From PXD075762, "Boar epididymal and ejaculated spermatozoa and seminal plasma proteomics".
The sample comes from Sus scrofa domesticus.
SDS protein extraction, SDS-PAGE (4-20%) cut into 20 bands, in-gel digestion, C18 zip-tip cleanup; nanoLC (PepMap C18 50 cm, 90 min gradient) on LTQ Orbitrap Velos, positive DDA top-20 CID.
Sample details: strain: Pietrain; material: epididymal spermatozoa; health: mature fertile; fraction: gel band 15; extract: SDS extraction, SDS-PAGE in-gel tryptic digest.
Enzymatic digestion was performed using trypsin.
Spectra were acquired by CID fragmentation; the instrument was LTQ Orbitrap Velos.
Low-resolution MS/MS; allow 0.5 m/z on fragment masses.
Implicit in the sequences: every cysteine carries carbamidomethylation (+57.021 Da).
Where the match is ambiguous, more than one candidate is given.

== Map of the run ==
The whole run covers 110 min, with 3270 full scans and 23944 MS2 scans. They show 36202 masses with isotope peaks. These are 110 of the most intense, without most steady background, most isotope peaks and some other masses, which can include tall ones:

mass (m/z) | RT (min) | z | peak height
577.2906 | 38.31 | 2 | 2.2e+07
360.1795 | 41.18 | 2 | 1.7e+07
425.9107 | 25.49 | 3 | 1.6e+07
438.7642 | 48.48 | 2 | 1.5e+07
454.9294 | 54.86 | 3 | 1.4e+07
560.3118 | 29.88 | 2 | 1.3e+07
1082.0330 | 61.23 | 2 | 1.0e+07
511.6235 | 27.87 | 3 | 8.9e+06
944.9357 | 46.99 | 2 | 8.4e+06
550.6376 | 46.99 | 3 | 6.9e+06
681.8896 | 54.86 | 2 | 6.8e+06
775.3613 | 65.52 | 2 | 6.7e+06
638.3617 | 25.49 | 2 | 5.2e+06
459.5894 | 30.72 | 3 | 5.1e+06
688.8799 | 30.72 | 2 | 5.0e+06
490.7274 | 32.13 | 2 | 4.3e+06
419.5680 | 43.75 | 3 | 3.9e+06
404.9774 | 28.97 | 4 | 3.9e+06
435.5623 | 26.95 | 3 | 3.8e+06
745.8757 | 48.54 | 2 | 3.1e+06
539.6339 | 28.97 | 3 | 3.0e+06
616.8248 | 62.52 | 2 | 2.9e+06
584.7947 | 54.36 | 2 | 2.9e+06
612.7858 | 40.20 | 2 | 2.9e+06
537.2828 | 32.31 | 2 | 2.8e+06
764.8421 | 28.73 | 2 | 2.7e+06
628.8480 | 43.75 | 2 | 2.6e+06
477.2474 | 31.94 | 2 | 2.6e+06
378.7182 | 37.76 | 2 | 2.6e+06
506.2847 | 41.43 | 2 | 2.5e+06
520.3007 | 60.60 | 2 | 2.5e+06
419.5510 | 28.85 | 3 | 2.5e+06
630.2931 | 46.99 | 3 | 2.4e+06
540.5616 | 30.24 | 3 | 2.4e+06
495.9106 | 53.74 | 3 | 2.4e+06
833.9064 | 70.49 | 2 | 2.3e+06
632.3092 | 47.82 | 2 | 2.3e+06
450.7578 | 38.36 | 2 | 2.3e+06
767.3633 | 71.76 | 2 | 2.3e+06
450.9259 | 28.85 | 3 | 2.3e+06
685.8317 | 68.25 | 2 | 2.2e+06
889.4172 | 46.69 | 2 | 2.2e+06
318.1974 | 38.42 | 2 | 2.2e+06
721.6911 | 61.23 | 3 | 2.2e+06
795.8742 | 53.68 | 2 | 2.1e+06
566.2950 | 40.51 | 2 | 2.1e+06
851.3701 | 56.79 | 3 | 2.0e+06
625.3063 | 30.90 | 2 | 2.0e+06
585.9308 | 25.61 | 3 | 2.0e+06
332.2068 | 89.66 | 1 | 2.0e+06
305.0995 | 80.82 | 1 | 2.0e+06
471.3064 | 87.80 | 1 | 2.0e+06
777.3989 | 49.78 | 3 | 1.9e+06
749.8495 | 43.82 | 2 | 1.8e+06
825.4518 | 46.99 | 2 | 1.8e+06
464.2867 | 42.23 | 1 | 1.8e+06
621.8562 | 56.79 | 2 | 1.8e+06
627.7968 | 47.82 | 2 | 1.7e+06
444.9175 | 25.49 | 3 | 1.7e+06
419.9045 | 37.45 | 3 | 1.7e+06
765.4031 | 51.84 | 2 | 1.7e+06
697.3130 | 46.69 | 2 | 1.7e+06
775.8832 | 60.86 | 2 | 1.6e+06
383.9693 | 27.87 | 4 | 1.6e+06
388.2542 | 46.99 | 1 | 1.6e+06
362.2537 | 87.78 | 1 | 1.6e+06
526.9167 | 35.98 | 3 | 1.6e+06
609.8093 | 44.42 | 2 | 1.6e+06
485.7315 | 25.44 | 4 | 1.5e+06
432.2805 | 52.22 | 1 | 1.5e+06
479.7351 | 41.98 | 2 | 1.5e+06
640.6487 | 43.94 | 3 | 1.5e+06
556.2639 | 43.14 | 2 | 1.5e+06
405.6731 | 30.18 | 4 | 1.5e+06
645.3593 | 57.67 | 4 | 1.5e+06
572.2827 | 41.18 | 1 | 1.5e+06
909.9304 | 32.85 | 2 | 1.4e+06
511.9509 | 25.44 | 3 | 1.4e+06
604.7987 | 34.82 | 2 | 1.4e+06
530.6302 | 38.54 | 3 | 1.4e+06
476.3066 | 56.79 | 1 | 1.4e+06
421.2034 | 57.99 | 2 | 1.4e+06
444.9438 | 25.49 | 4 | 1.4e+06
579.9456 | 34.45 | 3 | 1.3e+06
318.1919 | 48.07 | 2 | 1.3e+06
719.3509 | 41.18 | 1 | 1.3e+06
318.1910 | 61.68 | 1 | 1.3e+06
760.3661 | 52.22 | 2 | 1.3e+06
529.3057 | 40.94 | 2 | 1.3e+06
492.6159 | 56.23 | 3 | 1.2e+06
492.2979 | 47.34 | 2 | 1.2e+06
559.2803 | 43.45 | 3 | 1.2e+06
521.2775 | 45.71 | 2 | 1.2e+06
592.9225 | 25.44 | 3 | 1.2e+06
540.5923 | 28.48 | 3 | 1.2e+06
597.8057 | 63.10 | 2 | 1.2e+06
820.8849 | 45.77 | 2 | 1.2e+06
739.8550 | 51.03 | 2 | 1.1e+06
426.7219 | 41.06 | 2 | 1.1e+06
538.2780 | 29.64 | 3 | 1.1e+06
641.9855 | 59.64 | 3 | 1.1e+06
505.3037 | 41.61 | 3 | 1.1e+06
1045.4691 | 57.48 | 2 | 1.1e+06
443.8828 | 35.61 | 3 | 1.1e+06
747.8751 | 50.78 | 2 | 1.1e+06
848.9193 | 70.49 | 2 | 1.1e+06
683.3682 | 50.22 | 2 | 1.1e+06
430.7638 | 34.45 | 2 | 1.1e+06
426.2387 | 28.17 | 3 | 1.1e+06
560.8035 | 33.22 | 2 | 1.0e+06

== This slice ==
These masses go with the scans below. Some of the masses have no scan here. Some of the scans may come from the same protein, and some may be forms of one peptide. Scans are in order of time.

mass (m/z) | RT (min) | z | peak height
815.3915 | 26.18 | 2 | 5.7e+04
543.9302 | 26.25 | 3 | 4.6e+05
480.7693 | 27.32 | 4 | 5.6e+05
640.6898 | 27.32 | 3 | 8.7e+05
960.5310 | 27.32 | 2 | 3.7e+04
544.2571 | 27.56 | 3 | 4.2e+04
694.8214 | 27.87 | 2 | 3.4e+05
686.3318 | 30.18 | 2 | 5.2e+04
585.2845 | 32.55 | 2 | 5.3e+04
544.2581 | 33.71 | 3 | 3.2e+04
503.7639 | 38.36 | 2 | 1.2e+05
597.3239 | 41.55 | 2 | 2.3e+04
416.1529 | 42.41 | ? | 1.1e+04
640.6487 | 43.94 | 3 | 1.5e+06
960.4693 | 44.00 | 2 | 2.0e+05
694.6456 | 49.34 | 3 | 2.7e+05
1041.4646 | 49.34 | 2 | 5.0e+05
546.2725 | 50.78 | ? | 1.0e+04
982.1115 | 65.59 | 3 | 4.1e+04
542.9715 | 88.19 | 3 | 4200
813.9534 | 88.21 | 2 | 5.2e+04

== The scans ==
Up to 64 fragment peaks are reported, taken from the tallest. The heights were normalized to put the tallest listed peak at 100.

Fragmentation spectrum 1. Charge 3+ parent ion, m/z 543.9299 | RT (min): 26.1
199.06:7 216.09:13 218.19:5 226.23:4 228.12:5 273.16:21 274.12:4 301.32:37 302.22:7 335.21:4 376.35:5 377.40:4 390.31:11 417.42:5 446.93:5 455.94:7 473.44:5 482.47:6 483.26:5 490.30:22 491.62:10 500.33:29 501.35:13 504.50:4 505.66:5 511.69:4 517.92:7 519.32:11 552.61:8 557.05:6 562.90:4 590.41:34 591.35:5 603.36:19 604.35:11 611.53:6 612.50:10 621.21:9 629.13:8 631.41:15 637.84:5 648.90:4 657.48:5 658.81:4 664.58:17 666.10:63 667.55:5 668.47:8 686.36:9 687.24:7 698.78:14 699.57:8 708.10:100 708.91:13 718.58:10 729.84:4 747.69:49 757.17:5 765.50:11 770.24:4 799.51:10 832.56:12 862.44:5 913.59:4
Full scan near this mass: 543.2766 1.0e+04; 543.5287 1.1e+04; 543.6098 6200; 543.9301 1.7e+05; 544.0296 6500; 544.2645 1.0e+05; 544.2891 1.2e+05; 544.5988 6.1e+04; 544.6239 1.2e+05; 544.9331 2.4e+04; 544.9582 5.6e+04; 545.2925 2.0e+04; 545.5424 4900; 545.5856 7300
Peak annotations: 490.30 [y4] | 603.36 [y5 +L] | 862.44 [y7 +CV] | 621.21 [y10^2 +QLH] | 664.58 [y11^2 +S] | 708.10 [y12^2 +S] | 216.09 [b2 +TN] | 390.31 [b4 +SS] | 631.41 [b6 +QL] | 500.33 [y8^2 or b5-18]
Peptide candidates: {"TNSSQLHCVLNSNR": 0.99}
Source protein: Synaptogyrin (SYNGR4, F1RL96)

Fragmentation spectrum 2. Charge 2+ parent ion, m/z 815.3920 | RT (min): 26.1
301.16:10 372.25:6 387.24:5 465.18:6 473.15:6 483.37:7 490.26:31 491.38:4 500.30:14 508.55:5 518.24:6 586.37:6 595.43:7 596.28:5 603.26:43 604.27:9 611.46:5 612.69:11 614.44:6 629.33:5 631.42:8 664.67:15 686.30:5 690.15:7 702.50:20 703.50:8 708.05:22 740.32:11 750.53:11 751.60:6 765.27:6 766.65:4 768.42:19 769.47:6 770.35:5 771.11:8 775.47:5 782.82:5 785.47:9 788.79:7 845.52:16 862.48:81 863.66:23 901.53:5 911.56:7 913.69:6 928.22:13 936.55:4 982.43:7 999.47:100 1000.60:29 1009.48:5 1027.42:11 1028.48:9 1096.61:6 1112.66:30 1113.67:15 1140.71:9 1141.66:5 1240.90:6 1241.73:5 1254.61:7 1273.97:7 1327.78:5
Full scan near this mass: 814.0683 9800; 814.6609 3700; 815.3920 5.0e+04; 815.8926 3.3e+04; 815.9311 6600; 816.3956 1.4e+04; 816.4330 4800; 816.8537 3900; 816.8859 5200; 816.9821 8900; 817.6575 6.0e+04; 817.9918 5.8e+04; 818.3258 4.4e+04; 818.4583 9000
Same neutral mass as scan 1, in a different charge state and at about the same time. Recurring here: that scan's b6, y4, y5, y7, y11^2 and y12^2.
Peak annotations: 490.26 [y4] | 603.26 [y5 +L] | 702.50 [y6 +V] | 862.48 [y7 +C] | 999.47 [y8 +H] | 1112.66 [y9 +L] | 1327.78 [y11 +SQ] | 664.67 [y11^2] | 708.05 [y12^2 +S] | 518.24 [b5] | 631.42 [b6 +L] | 768.42 [b7 +H] | 928.22 [b8 +C] | 1027.42 [b9 +V] | 1140.71 [b10 +L] | 1254.61 [b11 +N] | 586.37 [y5-17] | 845.52 [y7-17] | 982.43 [y8-17] | 372.25 [b4-18] | 614.44 [b6-17] | 750.53 [b7-18] | 911.56 [b8-17] | 1009.48 [b9-18] | 740.32 [a7] | 500.30 [b5-18 or y8^2] | 491.38 [y4 M+1] | 604.27 [y5 M+1] | 703.50 [y6 M+1] | 751.60 [b7-18 M+1] | 769.47 [b7 M+1] | 863.66 [y7 M+1] | 1000.60 [y8 M+1] | 1028.48 [b9 M+1] | 1113.67 [y9 M+1] | 1141.66 [b10 M+1]
Peptide candidates: {"TNSSQLHCVLNSNR": 0.99}
Source protein: Synaptogyrin (SYNGR4, F1RL96)

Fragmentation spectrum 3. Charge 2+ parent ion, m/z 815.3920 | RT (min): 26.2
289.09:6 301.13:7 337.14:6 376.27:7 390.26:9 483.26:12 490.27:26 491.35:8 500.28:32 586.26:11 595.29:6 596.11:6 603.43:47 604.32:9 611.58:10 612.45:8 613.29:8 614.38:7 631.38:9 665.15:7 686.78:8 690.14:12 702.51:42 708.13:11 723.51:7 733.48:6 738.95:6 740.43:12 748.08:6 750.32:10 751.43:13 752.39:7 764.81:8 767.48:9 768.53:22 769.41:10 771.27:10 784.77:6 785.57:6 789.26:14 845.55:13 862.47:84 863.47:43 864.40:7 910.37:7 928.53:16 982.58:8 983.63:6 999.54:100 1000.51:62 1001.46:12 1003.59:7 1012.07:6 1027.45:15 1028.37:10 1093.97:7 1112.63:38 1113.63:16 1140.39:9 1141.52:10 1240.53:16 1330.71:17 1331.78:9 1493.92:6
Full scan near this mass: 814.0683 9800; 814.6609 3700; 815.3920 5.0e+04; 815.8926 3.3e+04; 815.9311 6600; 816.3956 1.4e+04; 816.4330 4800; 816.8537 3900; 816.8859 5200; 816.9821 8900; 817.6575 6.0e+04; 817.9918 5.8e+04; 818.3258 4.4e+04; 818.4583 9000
The same precursor as scan 2 and at about the same time. Recurring here: that scan's b10, y4, y5, y6, y7, y8, y9 and y12^2.
Peak annotations: 289.09 [y2 +NR] | 376.27 [y3 +S] | 490.27 [y4 +N] | 603.43 [y5 +L] | 702.51 [y6 +V] | 862.47 [y7 +C] | 999.54 [y8 +H] | 1112.63 [y9 +L] | 1240.53 [y10 +Q] | 708.13 [y12^2 +SS] | 764.81 [y13^2 +N] | 390.26 [b4] | 631.38 [b6 +QL] | 768.53 [b7 +H] | 928.53 [b8 +C] | 1027.45 [b9 +V] | 1140.39 [b10 +L] | 586.26 [y5-17] | 845.55 [y7-17] | 982.58 [y8-17] | 613.29 [b6-18] | 750.32 [b7-18] | 751.43 [b7-17] | 910.37 [b8-18] | 740.43 [a7] | 500.28 [b5-18 or y8^2] | 491.35 [y4 M+1] | 604.32 [y5 M+1] | 752.39 [b7-17 M+1] | 769.41 [b7 M+1] | 863.47 [y7 M+1] | 983.63 [y8-17 M+1] | 1000.51 [y8 M+1] | 1028.37 [b9 M+1] | 1113.63 [y9 M+1]
Peptide candidates: {"TNSSQLHCVLNSNR": 0.99}
Source protein: Synaptogyrin (SYNGR4, F1RL96)

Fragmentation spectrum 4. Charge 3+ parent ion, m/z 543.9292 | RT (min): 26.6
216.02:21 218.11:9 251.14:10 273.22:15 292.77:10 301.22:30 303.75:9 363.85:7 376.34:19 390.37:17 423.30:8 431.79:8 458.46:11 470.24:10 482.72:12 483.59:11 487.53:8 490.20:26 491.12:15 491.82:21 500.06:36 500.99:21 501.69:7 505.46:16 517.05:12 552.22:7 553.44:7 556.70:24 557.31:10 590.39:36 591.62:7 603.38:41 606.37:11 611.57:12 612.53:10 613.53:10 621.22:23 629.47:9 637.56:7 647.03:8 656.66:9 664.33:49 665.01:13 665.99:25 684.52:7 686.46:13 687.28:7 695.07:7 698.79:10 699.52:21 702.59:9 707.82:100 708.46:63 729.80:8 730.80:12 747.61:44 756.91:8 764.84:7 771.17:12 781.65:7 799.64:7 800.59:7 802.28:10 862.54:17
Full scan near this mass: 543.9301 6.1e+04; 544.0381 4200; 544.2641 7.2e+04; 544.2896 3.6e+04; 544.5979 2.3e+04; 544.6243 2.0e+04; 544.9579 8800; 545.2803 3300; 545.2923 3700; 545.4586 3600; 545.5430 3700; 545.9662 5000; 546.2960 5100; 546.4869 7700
Same precursor as scan 1. Recurring here: that scan's b2, b4, y4, y5, y7, y10^2, y11^2 and y12^2.
Peak annotations: 376.34 [y3 +SNR] | 490.20 [y4 +N] | 603.38 [y5 +L] | 702.59 [y6 +V] | 862.54 [y7 +C] | 431.79 [y7^2] | 500.06 [y8^2 +H] | 621.22 [y10^2 +QL] | 664.33 [y11^2 +S] | 707.82 [y12^2 +S] | 764.84 [y13^2 +N] | 216.02 [b2 +TN] | 390.37 [b4 +SS] | 684.52 [y6-18] | 505.46 [b9-18^2]
Peptide candidates: {"TNSSQLHCVLNSNR": 0.99}
Source protein: Synaptogyrin (SYNGR4, F1RL96)

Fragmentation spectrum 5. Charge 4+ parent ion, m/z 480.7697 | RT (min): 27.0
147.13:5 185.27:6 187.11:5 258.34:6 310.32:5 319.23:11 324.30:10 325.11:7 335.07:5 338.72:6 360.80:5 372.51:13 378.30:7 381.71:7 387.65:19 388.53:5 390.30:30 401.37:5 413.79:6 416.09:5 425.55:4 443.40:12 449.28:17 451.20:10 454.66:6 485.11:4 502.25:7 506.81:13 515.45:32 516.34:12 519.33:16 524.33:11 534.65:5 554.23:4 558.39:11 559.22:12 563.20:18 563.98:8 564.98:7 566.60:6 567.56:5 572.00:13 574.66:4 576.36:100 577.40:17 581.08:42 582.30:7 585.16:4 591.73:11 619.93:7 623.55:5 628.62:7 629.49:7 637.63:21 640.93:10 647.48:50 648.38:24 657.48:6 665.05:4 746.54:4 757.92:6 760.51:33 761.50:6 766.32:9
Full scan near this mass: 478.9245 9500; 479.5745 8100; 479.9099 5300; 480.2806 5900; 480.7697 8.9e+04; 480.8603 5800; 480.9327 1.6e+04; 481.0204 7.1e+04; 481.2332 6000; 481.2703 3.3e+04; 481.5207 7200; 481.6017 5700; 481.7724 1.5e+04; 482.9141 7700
Peak annotations: 147.13 [y1 +K] | 319.23 [y3 +AT] | 390.30 [y4 +A] | 519.33 [y5 +E] | 576.36 [y6 +G] | 647.48 [y7 +A] | 760.51 [y8 +L] | 657.48 [y13^2] | 524.33 [b9^2] | 581.08 [b10^2 +L] | 387.65 [b10^3] | 637.63 [b11^2 +L] | 449.28 [b12^3 +A] | 766.32 [b14^2 +GE] | 502.25 [y5-17] | 515.45 [b9-18^2] | 572.00 [b10-18^2] | 324.30 [b3-17 or y7^2] | 558.39 [y6-18 or b16^3] | 577.40 [y6 M+1] | 648.38 [y7 M+1] | 761.50 [y8 M+1]
Peptide candidates: {"KVLEHTTHTLLAGEAATK": 0.99}
Source protein: N(4)-(Beta-N-acetylglucosaminyl)-L-asparaginase (A0A8D0JBE0)

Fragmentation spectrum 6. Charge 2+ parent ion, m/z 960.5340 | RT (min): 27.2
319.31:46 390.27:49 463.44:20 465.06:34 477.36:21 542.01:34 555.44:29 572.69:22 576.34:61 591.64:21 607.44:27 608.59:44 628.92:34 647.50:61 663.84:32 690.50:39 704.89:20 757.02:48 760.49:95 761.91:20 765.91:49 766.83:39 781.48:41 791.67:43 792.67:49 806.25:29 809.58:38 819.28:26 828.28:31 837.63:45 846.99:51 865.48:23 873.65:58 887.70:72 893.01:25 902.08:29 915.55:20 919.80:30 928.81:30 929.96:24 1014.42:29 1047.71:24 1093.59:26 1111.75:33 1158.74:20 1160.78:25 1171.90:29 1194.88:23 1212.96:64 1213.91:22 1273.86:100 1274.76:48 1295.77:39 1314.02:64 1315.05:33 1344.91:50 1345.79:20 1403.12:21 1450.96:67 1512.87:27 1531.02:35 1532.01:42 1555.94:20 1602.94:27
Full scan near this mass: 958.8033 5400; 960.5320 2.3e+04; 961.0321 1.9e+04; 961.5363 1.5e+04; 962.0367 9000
The same neutral mass as scan 5, in a different charge state and at about the same time. Shared peaks include that scan's y3, y4, y6, y7 and y8.
Peak annotations: 319.31 [y3 +ATK] | 390.27 [y4 +A] | 576.34 [y6 +GE] | 647.50 [y7 +A] | 760.49 [y8 +L] | 873.65 [y9 +L] | 1111.75 [y11 +HT] | 1212.96 [y12 +T] | 1314.02 [y13 +T] | 1450.96 [y14 +H] | 846.99 [y16^2 +LE] | 607.44 [b5] | 809.58 [b7 +TT] | 1047.71 [b9 +HT] | 1160.78 [b10 +L] | 1273.86 [b11 +L] | 1344.91 [b12 +A] | 1531.02 [b14 +GE] | 1093.59 [y11-18] | 1194.88 [y12-18] | 690.50 [b6-18] | 791.67 [b7-18] | 1512.87 [b14-18] | 1213.91 [y12 M+1] | 1274.76 [b11 M+1] | 1315.05 [y13 M+1] | 1345.79 [b12 M+1]
Peptide candidates: {"KVLEHTTHTLLAGEAATK": 0.99}
Source protein: N(4)-(Beta-N-acetylglucosaminyl)-L-asparaginase (A0A8D0JBE0)

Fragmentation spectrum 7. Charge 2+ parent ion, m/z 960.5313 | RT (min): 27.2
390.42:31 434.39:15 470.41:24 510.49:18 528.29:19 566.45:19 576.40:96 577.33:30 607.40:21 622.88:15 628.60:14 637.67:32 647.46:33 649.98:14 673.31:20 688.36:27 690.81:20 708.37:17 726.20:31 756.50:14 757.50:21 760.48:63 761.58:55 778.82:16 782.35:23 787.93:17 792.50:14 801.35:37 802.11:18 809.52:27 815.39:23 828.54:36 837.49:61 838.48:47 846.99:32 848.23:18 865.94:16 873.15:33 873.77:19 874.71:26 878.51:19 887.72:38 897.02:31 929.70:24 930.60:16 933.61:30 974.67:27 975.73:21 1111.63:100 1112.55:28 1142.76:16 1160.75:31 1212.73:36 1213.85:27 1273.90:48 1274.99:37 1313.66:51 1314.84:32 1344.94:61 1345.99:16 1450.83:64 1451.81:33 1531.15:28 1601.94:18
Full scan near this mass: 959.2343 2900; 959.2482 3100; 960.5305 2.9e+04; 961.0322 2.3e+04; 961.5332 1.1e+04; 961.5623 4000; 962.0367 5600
Same neutral mass as scan 5, in a different charge state and at about the same time. Shared peaks include scan 5's b11^2, y4, y6, y7 and y8.
Peak annotations: 390.42 [y4] | 576.40 [y6 +GE] | 647.46 [y7 +A] | 760.48 [y8 +L] | 873.77 [y9 +L] | 974.67 [y10 +T] | 1111.63 [y11 +H] | 1212.73 [y12 +T] | 1313.66 [y13 +T] | 1450.83 [y14 +H] | 726.20 [y14^2] | 846.99 [y16^2 +LE] | 470.41 [b4] | 607.40 [b5 +H] | 708.37 [b6 +T] | 809.52 [b7 +T] | 1160.75 [b10 +HTL] | 1273.90 [b11 +L] | 637.67 [b11^2] | 1344.94 [b12 +A] | 1531.15 [b14 +GE] | 1601.94 [b15 +A] | 792.50 [b7-17] | 929.70 [b8-17] | 1142.76 [b10-18] | 887.72 [b17^2 or y17-18^2] | 577.33 [y6 M+1] | 930.60 [b8-17 M+1] | 1112.55 [y11 M+1] | 1213.85 [y12 M+1] | 1274.99 [b11 M+1] | 1314.84 [y13 M+1] | 1345.99 [b12 M+1] | 1451.81 [y14 M+1]
Peptide candidates: {"KVLEHTTHTLLAGEAATK": 0.99}
Source protein: N(4)-(Beta-N-acetylglucosaminyl)-L-asparaginase (A0A8D0JBE0)

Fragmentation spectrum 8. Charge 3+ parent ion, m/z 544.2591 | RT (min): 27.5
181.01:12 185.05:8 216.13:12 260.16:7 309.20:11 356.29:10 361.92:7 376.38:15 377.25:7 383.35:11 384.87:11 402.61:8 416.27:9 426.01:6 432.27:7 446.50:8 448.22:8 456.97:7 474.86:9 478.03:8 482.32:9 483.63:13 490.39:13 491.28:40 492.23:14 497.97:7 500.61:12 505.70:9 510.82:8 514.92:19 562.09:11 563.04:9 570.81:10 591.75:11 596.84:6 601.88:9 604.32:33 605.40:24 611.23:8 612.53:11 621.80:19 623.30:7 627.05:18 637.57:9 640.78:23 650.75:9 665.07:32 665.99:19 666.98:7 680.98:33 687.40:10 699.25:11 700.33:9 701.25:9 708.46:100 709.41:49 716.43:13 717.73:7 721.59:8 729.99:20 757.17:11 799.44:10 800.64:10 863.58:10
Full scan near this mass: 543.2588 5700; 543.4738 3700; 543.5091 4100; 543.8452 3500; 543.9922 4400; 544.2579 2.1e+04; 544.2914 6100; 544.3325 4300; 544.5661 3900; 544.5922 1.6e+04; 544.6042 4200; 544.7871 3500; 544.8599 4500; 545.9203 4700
Compared with scan 1, this peptide measures about 0.99 Da heavier. Shared peaks include that scan's b2, y11^2 and y12^2.
Peak annotations: 376.38 [y3 +SNR] | 491.28 [y4 +N[Deamidated]] | 604.32 [y5 +L] | 863.58 [y7 +CV] | 432.27 [y7^2] | 665.07 [y11^2] | 708.46 [y12^2 +S] | 510.82 [y13^3 +N] | 216.13 [b2 +TN] | 384.87 [b7^2] | 570.81 [b10^2 +CVL] | 492.23 [y4 M+1]
Peptide candidates: {"TNSSQLHCVLN[Deamidated]SNR": 0.60, "TNSSQLHCVLNSN[Deamidated]R": 0.35}
The site of the modification is ambiguous.
Source protein: Synaptogyrin (SYNGR4, F1RL96)

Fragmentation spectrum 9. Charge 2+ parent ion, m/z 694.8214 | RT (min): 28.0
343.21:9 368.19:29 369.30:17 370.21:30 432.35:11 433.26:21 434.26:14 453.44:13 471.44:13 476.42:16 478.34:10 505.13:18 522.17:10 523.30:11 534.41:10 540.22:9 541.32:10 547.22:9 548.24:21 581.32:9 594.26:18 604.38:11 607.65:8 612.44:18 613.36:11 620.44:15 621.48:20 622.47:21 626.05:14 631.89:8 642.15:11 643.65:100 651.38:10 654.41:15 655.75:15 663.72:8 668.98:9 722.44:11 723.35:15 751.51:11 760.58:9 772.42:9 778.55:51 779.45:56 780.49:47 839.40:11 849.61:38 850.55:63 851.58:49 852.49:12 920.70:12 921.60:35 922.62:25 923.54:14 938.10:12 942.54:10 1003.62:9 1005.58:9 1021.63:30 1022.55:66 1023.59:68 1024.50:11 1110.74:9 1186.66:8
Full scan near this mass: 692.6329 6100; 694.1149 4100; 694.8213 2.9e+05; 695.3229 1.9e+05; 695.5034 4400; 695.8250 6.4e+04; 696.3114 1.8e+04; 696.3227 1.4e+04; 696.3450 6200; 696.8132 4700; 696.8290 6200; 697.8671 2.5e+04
Peak annotations: 432.35 [y4] | 620.44 [y6 +ST] | 778.55 [y8 +GT] | 849.61 [y9 +A] | 920.70 [y10 +A] | 1021.63 [y11 +T] | 621.48 [y13^2 +GY] | 368.19 [b3 +M[Oxidation]GY] | 540.22 [b5 +TA] | 1003.62 [y11-18] | 522.17 [b5-18] | 751.51 [b8-18]
Peptide candidates: {"M[Oxidation]GYTAAGTSTN[Deamidated]GIK": 0.95}
Source protein: N(4)-(Beta-N-acetylglucosaminyl)-L-asparaginase (A0A8D0JBE0)

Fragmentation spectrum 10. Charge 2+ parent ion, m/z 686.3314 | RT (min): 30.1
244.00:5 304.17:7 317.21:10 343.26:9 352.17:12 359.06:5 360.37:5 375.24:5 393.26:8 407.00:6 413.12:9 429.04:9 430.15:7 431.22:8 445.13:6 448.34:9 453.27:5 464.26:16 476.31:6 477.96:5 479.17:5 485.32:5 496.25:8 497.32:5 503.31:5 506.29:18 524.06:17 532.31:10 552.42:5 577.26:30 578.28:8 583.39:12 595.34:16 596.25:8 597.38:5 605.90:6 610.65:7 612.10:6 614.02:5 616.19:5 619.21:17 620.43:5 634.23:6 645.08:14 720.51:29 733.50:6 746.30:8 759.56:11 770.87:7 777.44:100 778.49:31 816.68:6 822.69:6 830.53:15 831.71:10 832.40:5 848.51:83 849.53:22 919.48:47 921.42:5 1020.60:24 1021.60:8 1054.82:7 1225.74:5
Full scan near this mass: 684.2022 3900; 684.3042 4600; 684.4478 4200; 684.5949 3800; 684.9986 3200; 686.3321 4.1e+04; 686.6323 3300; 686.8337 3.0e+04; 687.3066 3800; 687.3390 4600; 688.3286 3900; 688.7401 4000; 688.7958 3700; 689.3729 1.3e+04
Peak annotations: 317.21 [y3 +GIK] | 431.22 [y4 +N] | 532.31 [y5 +T] | 720.51 [y7 +TS] | 777.44 [y8 +G] | 848.51 [y9 +A] | 919.48 [y10 +A] | 1020.60 [y11 +T] | 352.17 [b3 +MGY] | 453.27 [b4 +T] | 595.34 [b6 +AA] | 830.53 [y9-18] | 583.39 [y12-18^2] | 506.29 [b5-18] | 577.26 [b6-18] | 634.23 [b7-18] | 496.25 [a5] | 578.28 [b6-18 M+1] | 778.49 [y8 M+1] | 831.71 [y9-18 M+1] | 849.53 [y9 M+1] | 1021.60 [y11 M+1]
Peptide candidates: {"MGYTAAGTSTNGIK": 0.99}
Source protein: N(4)-(Beta-N-acetylglucosaminyl)-L-asparaginase (A0A8D0JBE0)

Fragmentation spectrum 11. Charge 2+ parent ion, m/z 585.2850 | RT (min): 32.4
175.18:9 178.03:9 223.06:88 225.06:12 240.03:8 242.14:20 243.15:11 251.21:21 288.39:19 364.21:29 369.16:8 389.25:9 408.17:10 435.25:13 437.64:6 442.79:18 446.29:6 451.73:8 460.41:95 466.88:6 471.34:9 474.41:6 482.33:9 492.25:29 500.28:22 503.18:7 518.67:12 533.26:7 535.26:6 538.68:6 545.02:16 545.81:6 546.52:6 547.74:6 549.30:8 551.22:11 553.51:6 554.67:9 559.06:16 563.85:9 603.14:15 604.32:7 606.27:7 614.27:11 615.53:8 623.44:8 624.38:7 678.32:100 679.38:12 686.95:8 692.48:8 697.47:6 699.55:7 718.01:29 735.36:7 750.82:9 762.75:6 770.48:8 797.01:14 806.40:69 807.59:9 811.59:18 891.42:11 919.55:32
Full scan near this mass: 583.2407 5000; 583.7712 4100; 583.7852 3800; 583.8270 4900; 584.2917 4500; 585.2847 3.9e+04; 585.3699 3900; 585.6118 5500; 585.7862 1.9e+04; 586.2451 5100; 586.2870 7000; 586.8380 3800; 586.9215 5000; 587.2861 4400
Peak annotations: 175.18 [y1 +R] | 435.25 [y3 +M[Oxidation]I] | 678.32 [y5 +NE] | 806.40 [y6 +Q] | 919.55 [y7 +L] | 460.41 [y7^2] | 251.21 [b2 +SY] | 364.21 [b3 +L] | 492.25 [b4 +Q] | 606.27 [b5 +N] | 735.36 [b6 +E] | 223.06 [a2] | 679.38 [y5 M+1] | 807.59 [y6 M+1]
Peptide candidates: {"SYLQNEM[Oxidation]IR": 0.99}
Source protein: Beta-defensin (DEFB129, A0A8D1ZI35)

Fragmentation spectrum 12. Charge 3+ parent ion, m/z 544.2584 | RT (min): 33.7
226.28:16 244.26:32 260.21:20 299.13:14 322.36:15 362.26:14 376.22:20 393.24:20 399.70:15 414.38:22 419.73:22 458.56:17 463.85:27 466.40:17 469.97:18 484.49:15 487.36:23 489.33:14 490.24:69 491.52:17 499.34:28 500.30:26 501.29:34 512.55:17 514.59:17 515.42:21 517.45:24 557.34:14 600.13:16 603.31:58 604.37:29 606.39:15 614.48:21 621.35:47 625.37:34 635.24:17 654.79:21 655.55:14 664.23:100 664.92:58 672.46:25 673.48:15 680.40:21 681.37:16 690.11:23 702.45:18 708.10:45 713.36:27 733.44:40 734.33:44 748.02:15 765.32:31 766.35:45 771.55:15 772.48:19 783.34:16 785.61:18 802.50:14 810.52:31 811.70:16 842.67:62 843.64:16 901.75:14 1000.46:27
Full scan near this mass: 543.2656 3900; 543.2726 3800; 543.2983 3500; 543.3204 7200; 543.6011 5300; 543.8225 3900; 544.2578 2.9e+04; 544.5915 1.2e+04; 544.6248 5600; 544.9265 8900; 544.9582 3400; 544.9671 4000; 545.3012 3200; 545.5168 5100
Compared with scan 2, this peptide measures about 0.98 Da heavier. Shared peaks include scan 2's y4, y5, y6, y11^2 and y12^2.
Peak annotations: 376.22 [y3 +SNR] | 490.24 [y4 +N] | 603.31 [y5 +L] | 702.45 [y6 +V] | 621.35 [y10^2] | 664.92 [y11^2 +S] | 708.10 [y12^2 +S] | 765.32 [y13^2 +N] | 501.29 [b5-18] | 604.37 [y5 M+1]
Peptide candidates: {"TNSSQ[Deamidated]LHCVLNSNR": 0.65, "TN[Deamidated]SSQLHCVLNSNR": 0.20}
The site of the modification is ambiguous.
Source protein: Synaptogyrin (SYNGR4, F1RL96)

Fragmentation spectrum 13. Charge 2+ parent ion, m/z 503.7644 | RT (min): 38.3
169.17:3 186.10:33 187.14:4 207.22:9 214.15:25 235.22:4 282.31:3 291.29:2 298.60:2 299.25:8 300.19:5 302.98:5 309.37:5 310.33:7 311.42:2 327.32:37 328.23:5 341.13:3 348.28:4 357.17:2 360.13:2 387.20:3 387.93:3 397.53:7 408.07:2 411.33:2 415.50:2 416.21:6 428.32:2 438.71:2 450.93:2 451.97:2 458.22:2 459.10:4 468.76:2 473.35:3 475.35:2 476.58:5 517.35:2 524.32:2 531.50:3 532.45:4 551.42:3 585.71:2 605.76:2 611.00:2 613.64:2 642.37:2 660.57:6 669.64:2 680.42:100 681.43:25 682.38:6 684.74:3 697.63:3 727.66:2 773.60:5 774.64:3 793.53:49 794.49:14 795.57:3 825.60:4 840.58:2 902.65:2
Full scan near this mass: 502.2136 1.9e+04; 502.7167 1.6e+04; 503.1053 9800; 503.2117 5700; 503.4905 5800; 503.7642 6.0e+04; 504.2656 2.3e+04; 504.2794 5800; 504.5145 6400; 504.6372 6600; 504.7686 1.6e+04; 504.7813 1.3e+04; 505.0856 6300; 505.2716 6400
Peak annotations: 680.42 [y6] | 793.53 [y7 +I] | 214.15 [b2 +NV] | 327.32 [b3 +I] | 825.60 [b8] | 309.37 [b3-18] | 186.10 [a2] | 299.25 [a3] | 681.43 [y6 M+1] | 794.49 [y7 M+1]
Peptide candidates: {"NVIPDASKY": 0.90}
Source protein: N(4)-(Beta-N-acetylglucosaminyl)-L-asparaginase (A0A8D0JBE0)

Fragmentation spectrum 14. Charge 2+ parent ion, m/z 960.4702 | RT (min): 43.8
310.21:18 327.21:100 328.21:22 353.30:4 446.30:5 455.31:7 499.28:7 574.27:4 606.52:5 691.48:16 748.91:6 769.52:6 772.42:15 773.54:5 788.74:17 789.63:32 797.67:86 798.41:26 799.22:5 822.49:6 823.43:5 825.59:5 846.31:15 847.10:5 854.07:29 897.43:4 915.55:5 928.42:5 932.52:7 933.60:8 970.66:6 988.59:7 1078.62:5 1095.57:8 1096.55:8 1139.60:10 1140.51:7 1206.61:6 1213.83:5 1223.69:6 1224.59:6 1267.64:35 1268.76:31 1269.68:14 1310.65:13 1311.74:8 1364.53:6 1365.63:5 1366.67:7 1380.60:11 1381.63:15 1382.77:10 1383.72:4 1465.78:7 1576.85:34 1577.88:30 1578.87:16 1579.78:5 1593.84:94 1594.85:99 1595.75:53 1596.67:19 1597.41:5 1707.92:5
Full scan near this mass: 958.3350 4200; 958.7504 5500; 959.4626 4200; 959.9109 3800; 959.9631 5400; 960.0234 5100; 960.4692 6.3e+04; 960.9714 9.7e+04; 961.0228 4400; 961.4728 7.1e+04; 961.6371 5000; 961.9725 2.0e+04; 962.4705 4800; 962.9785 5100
Peak annotations: 455.31 [y4] | 772.42 [y7 +GPY] | 932.52 [y8 +C] | 1095.57 [y9 +Y] | 1223.69 [y10 +K] | 1310.65 [y11 +S] | 1381.63 [y12 +A] | 691.48 [y12^2] | 748.91 [y13^2 +D] | 854.07 [y15^2 +IP] | 825.59 [b8] | 988.59 [b9 +Y] | 1465.78 [b13] | 915.55 [y8-17] | 1078.62 [y9-17] | 1206.61 [y10-17] | 970.66 [b9-18] | 310.21 [b3-17 or y3-17] | 327.21 [y3 or b3] | 797.67 [y14^2 or b14^2] | 1593.84 [y14 or b14] | 773.54 [y7 M+1] | 1311.74 [y11 M+1] | 1382.77 [y12 M+1]
Peptide candidates: {"NVIPDASKYCGPYKPPN": 0.99}
Source protein: N(4)-(Beta-N-acetylglucosaminyl)-L-asparaginase (A0A8D0JBE0)

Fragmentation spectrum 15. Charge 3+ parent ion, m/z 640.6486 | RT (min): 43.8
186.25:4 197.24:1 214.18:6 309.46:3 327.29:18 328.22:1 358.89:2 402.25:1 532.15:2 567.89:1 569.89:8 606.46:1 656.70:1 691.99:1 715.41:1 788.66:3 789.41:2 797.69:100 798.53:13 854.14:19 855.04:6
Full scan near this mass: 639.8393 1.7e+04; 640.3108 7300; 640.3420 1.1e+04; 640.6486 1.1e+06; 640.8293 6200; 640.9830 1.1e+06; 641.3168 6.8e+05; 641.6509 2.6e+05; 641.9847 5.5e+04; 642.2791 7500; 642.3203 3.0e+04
Peak annotations: 854.14 [y15^2] | 569.89 [y15^3] | 214.18 [b2 +NV] | 186.25 [a2] | 327.29 [y3 or b3] | 797.69 [b14^2 or y14^2]
Peptide candidates: {"NVIPDASKYCGPYKPPN": 0.90}
Source protein: N(4)-(Beta-N-acetylglucosaminyl)-L-asparaginase (A0A8D0JBE0)

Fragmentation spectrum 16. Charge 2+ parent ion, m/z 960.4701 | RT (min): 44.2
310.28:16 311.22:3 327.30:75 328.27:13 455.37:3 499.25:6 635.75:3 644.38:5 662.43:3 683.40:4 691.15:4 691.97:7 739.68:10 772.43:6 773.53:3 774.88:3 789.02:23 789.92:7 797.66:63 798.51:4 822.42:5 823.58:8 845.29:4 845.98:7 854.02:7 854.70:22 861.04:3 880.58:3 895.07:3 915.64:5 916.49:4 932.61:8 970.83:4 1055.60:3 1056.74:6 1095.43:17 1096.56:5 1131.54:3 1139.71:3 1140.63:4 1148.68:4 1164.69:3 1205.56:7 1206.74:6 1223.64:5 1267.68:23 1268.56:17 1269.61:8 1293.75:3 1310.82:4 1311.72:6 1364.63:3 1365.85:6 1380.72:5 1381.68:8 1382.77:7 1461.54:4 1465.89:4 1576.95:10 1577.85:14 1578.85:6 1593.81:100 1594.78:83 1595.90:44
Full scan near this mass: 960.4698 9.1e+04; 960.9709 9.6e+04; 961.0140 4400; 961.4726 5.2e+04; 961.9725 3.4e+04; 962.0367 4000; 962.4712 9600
The same precursor as scan 14 and at about the same time. Recurring here: that scan's y4, y7, y8, y9, y10, y12 and y15^2.
Peak annotations: 455.37 [y4] | 772.43 [y7 +GPY] | 932.61 [y8 +C] | 1095.43 [y9 +Y] | 1223.64 [y10 +K] | 1381.68 [y12 +AS] | 1593.81 [y14 +PD] | 854.02 [y15^2 +I] | 1148.68 [b10] | 1205.56 [b11 +G] | 1364.63 [y12-17] | 1131.54 [b10-17] | 310.28 [b3-17 or y3-17] | 327.30 [b3 or y3] | 797.66 [y14^2 or b14^2] | 773.53 [y7 M+1] | 1096.56 [y9 M+1] | 1206.74 [b11 M+1] | 1382.77 [y12 M+1] | 1594.78 [y14 M+1]
Peptide candidates: {"NVIPDASKYCGPYKPPN": 0.99}
Source protein: N(4)-(Beta-N-acetylglucosaminyl)-L-asparaginase (A0A8D0JBE0)

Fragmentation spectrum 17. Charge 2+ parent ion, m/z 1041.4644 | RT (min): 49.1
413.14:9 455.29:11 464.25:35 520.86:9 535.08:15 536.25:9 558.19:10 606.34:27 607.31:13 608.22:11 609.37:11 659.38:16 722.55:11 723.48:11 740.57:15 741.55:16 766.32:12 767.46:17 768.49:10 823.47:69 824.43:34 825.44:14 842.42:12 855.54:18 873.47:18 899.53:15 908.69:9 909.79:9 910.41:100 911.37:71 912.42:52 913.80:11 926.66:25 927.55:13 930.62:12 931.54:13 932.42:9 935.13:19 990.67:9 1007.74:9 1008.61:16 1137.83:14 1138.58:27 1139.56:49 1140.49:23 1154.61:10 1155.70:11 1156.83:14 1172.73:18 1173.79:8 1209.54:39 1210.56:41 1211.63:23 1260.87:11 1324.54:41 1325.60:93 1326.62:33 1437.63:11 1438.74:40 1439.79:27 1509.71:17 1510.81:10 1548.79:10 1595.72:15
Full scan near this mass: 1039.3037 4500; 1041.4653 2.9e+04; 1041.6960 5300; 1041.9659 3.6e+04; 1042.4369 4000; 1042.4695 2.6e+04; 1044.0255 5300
Peak annotations: 464.25 [y3 +CER] | 606.34 [y5 +AA] | 766.32 [y6 +C] | 823.47 [y7 +G] | 910.41 [y8 +S] | 1138.58 [y10 +VE] | 1209.54 [y11 +A] | 1324.54 [y12 +D] | 1437.63 [y13 +L] | 1595.72 [y15 +SA] | 873.47 [b10] | 1172.73 [b13 +AVE] | 1154.61 [b13-18] | 855.54 [y17^2 or b10-18] | 607.31 [y5 M+1] | 824.43 [y7 M+1] | 911.37 [y8 M+1] | 1173.79 [b13 M+1]
Peptide candidates: {"TLASGGSALDAVESGCAACER": 0.99}
Source protein: N(4)-(Beta-N-acetylglucosaminyl)-L-asparaginase (A0A8D0JBE0)

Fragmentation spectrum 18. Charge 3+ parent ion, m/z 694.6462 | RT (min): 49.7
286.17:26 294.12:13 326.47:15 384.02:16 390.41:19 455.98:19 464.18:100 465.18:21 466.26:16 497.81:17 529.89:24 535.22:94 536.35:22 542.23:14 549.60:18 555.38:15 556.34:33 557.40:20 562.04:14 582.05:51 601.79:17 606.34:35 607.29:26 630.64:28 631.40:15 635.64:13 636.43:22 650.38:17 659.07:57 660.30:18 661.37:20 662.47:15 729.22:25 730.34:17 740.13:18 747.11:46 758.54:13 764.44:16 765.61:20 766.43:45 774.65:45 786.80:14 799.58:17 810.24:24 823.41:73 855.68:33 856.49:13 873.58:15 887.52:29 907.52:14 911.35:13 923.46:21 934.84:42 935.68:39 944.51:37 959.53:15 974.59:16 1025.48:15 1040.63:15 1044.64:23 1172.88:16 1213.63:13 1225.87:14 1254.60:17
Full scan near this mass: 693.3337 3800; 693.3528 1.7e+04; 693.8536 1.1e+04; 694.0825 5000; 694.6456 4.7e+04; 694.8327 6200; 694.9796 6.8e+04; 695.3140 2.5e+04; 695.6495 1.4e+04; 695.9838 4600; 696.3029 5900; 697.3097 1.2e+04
The same neutral mass as scan 17, in a different charge state. Recurring here: scan 17's b10, y3, y5, y6 and y7.
Peak annotations: 464.18 [y3 +CER] | 535.22 [y4 +A] | 606.34 [y5 +A] | 766.43 [y6 +C] | 823.41 [y7 +G] | 855.68 [y17^2] | 934.84 [y19^2 +AS] | 286.17 [b3 +TLA] | 758.54 [b9] | 873.58 [b10 +D] | 944.51 [b11 +A] | 630.64 [b14^2 +VES] | 659.07 [b15^2 +G] | 774.65 [b17^2 +CA] | 810.24 [b18^2 +A] | 556.34 [b7-18] | 765.61 [b17-18^2] | 465.18 [y3 M+1] | 536.35 [y4 M+1]
Peptide candidates: {"TLASGGSALDAVESGCAACER": 0.99}
Source protein: N(4)-(Beta-N-acetylglucosaminyl)-L-asparaginase (A0A8D0JBE0)

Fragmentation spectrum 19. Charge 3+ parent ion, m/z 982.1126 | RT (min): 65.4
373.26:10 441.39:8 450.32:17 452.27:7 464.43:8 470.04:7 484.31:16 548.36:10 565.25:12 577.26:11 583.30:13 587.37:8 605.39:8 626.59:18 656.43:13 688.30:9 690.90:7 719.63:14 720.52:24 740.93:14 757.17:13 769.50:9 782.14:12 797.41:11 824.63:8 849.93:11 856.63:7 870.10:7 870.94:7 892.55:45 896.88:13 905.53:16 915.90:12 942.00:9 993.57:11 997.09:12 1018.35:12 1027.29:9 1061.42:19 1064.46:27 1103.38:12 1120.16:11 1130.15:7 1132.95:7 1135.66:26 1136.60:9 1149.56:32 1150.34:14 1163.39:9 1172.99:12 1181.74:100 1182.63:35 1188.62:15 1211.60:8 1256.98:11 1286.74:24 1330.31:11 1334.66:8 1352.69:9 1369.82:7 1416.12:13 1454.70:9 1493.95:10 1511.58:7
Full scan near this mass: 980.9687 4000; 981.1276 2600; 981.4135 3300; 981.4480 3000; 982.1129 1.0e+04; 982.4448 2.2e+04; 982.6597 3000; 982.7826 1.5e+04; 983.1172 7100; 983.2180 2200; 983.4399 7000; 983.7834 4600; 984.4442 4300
Peak annotations: 548.36 [y4] | 720.52 [y6 +GD] | 892.55 [y8 +GD] | 993.57 [y9 +T] | 1064.46 [y10 +A] | 1135.66 [y11 +A] | 1334.66 [y14 +GAA] | 997.09 [y20^2] | 1061.42 [y22^2 +GA] | 1181.74 [y25^2 +PGS] | 1286.74 [y27^2 +PI] | 1330.31 [y28^2 +S] | 1416.12 [y30^2 +GD] | 373.26 [b4] | 583.30 [b6 +PI] | 824.63 [b9 +PGS] | 441.39 [b10^2 +G] | 870.10 [b19^2] | 905.53 [b20^2 +A] | 1027.29 [b23^2 +AAT] | 1188.62 [y12-18] | 870.94 [y18-18^2] | 452.27 [b5-18] | 1018.35 [b23-18^2] | 1136.60 [y11 M+1]
Peptide candidates: {"IGDSPIPGSGAYADDTAGAAAATGDGDILM[Oxidation]R and a sodium ion in place of a proton (+21.982 Da), position not fixed by the fragments": 0.90}
Source protein: N(4)-(Beta-N-acetylglucosaminyl)-L-asparaginase (A0A8D0JBE0)

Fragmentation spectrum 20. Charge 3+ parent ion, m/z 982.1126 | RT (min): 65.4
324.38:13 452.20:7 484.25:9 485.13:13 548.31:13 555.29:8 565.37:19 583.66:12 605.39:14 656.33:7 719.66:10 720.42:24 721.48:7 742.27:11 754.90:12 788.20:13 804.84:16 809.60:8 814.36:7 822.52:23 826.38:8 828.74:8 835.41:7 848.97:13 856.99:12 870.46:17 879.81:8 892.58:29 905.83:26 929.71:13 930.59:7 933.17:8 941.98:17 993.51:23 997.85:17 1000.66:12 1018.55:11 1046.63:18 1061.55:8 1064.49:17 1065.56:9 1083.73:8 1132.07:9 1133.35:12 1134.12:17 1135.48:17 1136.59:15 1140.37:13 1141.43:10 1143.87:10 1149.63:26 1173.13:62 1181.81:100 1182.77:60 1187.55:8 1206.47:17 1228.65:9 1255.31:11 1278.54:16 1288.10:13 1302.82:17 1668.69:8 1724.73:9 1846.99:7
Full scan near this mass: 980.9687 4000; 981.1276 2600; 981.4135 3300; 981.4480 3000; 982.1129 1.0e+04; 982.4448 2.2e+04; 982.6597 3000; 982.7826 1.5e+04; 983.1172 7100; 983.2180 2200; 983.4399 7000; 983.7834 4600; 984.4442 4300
Peak annotations: 548.31 [y4] | 720.42 [y6 +GD] | 835.41 [y7 +D] | 993.51 [y9 +TG] | 1064.49 [y10 +A] | 1135.48 [y11 +A] | 1206.47 [y12 +A] | 822.52 [y17^2] | 879.81 [y18^2 +D] | 1181.81 [y25^2] | 719.66 [b15^2] | 452.20 [b5-18] | 565.37 [b6-18] | 555.29 [a6] | 721.48 [y6 M+1] | 1065.56 [y10 M+1] | 1136.59 [y11 M+1]
Peptide candidates: {"IGDSPIPGSGAYADDTAGAAAATGDGDILM[Oxidation]R plus a sodium ion in place of a proton (+21.982 Da), site not determined": 0.40}
Source protein: N(4)-(Beta-N-acetylglucosaminyl)-L-asparaginase (A0A8D0JBE0), if the peptide is right

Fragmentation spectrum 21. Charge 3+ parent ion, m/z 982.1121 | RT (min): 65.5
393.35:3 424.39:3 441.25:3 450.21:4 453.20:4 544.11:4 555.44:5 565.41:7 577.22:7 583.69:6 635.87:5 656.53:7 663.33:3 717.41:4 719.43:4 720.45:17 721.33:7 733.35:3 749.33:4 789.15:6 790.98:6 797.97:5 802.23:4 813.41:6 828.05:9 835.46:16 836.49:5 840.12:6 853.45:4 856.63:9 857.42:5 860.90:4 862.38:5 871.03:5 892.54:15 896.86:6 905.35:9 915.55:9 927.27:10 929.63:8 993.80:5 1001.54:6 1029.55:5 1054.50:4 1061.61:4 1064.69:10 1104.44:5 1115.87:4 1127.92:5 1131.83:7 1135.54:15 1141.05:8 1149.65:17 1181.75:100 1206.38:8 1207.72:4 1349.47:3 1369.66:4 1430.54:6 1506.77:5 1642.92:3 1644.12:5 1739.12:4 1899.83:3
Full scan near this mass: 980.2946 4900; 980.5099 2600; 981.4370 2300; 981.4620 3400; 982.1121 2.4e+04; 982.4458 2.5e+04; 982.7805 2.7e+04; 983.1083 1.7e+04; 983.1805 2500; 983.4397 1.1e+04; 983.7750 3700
Peak annotations: 663.33 [y5] | 720.45 [y6 +G] | 835.46 [y7 +D] | 892.54 [y8 +G] | 1064.69 [y10 +AT] | 1135.54 [y11 +A] | 1506.77 [y16] | 915.55 [y19^2 +ADD[Cation:Na]] | 1181.75 [y25^2] | 905.35 [b20^2] | 565.41 [b6-18] | 719.43 [b8-18] | 860.90 [b19-18^2] | 721.33 [y6 M+1] | 836.49 [y7 M+1]
Peptide candidates: {"IGDSPIPGSGAYADDTAGAAAATGDGDILM[Oxidation]R + a sodium ion in place of a proton (+21.982 Da) (site open)": 0.40}
Source protein: N(4)-(Beta-N-acetylglucosaminyl)-L-asparaginase (A0A8D0JBE0), if the peptide is right

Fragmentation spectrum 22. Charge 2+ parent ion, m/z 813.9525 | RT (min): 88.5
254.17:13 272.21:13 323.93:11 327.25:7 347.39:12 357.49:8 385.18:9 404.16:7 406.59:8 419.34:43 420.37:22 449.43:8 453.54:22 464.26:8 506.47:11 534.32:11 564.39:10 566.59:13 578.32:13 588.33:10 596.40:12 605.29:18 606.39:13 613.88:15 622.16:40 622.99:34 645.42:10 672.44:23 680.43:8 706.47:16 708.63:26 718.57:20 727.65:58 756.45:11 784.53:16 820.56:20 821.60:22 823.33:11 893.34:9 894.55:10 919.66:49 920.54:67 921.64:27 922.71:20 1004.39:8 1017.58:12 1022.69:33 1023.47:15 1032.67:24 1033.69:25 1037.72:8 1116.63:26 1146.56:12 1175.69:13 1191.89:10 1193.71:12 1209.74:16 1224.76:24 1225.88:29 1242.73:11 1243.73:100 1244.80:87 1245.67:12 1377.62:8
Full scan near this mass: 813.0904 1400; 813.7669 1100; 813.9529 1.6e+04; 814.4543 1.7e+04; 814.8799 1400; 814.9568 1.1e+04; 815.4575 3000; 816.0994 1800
Peak annotations: 419.34 [y3 +PFR] | 605.29 [y4 +W] | 706.47 [y5 +T] | 820.56 [y6 +N] | 919.66 [y7 +V] | 1032.67 [y8 +I] | 1242.73 [y10 +PL] | 622.16 [y10^2] | 272.21 [b3 +SSP] | 385.18 [b4 +L] | 708.63 [b7 +PLI] | 1022.69 [b10 +VNT] | 1224.76 [y10-18] | 254.17 [b3-18] | 464.26 [b5-18]
Peptide candidates: {"SSPLPLIVNTWPFR": 0.99}
Source protein: N(4)-(Beta-N-acetylglucosaminyl)-L-asparaginase (A0A8D0JBE0)

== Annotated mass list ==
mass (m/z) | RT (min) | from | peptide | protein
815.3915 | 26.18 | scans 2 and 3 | TNSSQLHCVLNSNR | SYNGR4
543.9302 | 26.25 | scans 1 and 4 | TNSSQLHCVLNSNR | SYNGR4
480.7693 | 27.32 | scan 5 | KVLEHTTHTLLAGEAATK | N(4)-(Beta-N-acetylglucosaminyl)-L-asparaginase (A0A8D0JBE0)
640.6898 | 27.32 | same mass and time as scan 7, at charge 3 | KVLEHTTHTLLAGEAATK | N(4)-(Beta-N-acetylglucosaminyl)-L-asparaginase (A0A8D0JBE0)
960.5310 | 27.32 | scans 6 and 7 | KVLEHTTHTLLAGEAATK | N(4)-(Beta-N-acetylglucosaminyl)-L-asparaginase (A0A8D0JBE0)
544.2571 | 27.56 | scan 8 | TNSSQLHCVLN[Deamidated]SNR (site uncertain) | SYNGR4
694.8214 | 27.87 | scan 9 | M[Oxidation]GYTAAGTSTN[Deamidated]GIK | N(4)-(Beta-N-acetylglucosaminyl)-L-asparaginase (A0A8D0JBE0)
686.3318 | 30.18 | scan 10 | MGYTAAGTSTNGIK | N(4)-(Beta-N-acetylglucosaminyl)-L-asparaginase (A0A8D0JBE0)
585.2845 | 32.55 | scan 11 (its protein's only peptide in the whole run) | SYLQNEM[Oxidation]IR | DEFB129 (rests on one peptide)
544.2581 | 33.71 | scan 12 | TNSSQ[Deamidated]LHCVLNSNR (site uncertain) | SYNGR4
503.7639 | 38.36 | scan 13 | NVIPDASKY | N(4)-(Beta-N-acetylglucosaminyl)-L-asparaginase (A0A8D0JBE0)
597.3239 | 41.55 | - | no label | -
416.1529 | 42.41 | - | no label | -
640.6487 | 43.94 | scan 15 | NVIPDASKYCGPYKPPN | N(4)-(Beta-N-acetylglucosaminyl)-L-asparaginase (A0A8D0JBE0)
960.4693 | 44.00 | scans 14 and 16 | NVIPDASKYCGPYKPPN | N(4)-(Beta-N-acetylglucosaminyl)-L-asparaginase (A0A8D0JBE0)
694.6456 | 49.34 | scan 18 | TLASGGSALDAVESGCAACER | N(4)-(Beta-N-acetylglucosaminyl)-L-asparaginase (A0A8D0JBE0)
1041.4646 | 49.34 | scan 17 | TLASGGSALDAVESGCAACER | N(4)-(Beta-N-acetylglucosaminyl)-L-asparaginase (A0A8D0JBE0)
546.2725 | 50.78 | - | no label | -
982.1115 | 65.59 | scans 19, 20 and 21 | IGDSPIPGSGAYADDTAGAAAATGDGDILM[Oxidation]R plus a sodium ion in place of a proton (+21.982 Da), site not determined | N(4)-(Beta-N-acetylglucosaminyl)-L-asparaginase (A0A8D0JBE0)
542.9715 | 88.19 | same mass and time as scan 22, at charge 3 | SSPLPLIVNTWPFR | N(4)-(Beta-N-acetylglucosaminyl)-L-asparaginase (A0A8D0JBE0)
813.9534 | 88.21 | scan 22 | SSPLPLIVNTWPFR | N(4)-(Beta-N-acetylglucosaminyl)-L-asparaginase (A0A8D0JBE0)

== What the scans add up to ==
- Scans 5, 6, 7, 9, 10, 13, 14, 15, 16, 17, 18, 19 and 22: 7 peptides of N(4)-(Beta-N-acetylglucosaminyl)-L-asparaginase (A0A8D0JBE0). These scans cover residues 21-34, 43-63, 114-131, 167-183, 212-225 and 232-262 of its 343 residues. Scans 20 and 21 may belong here too.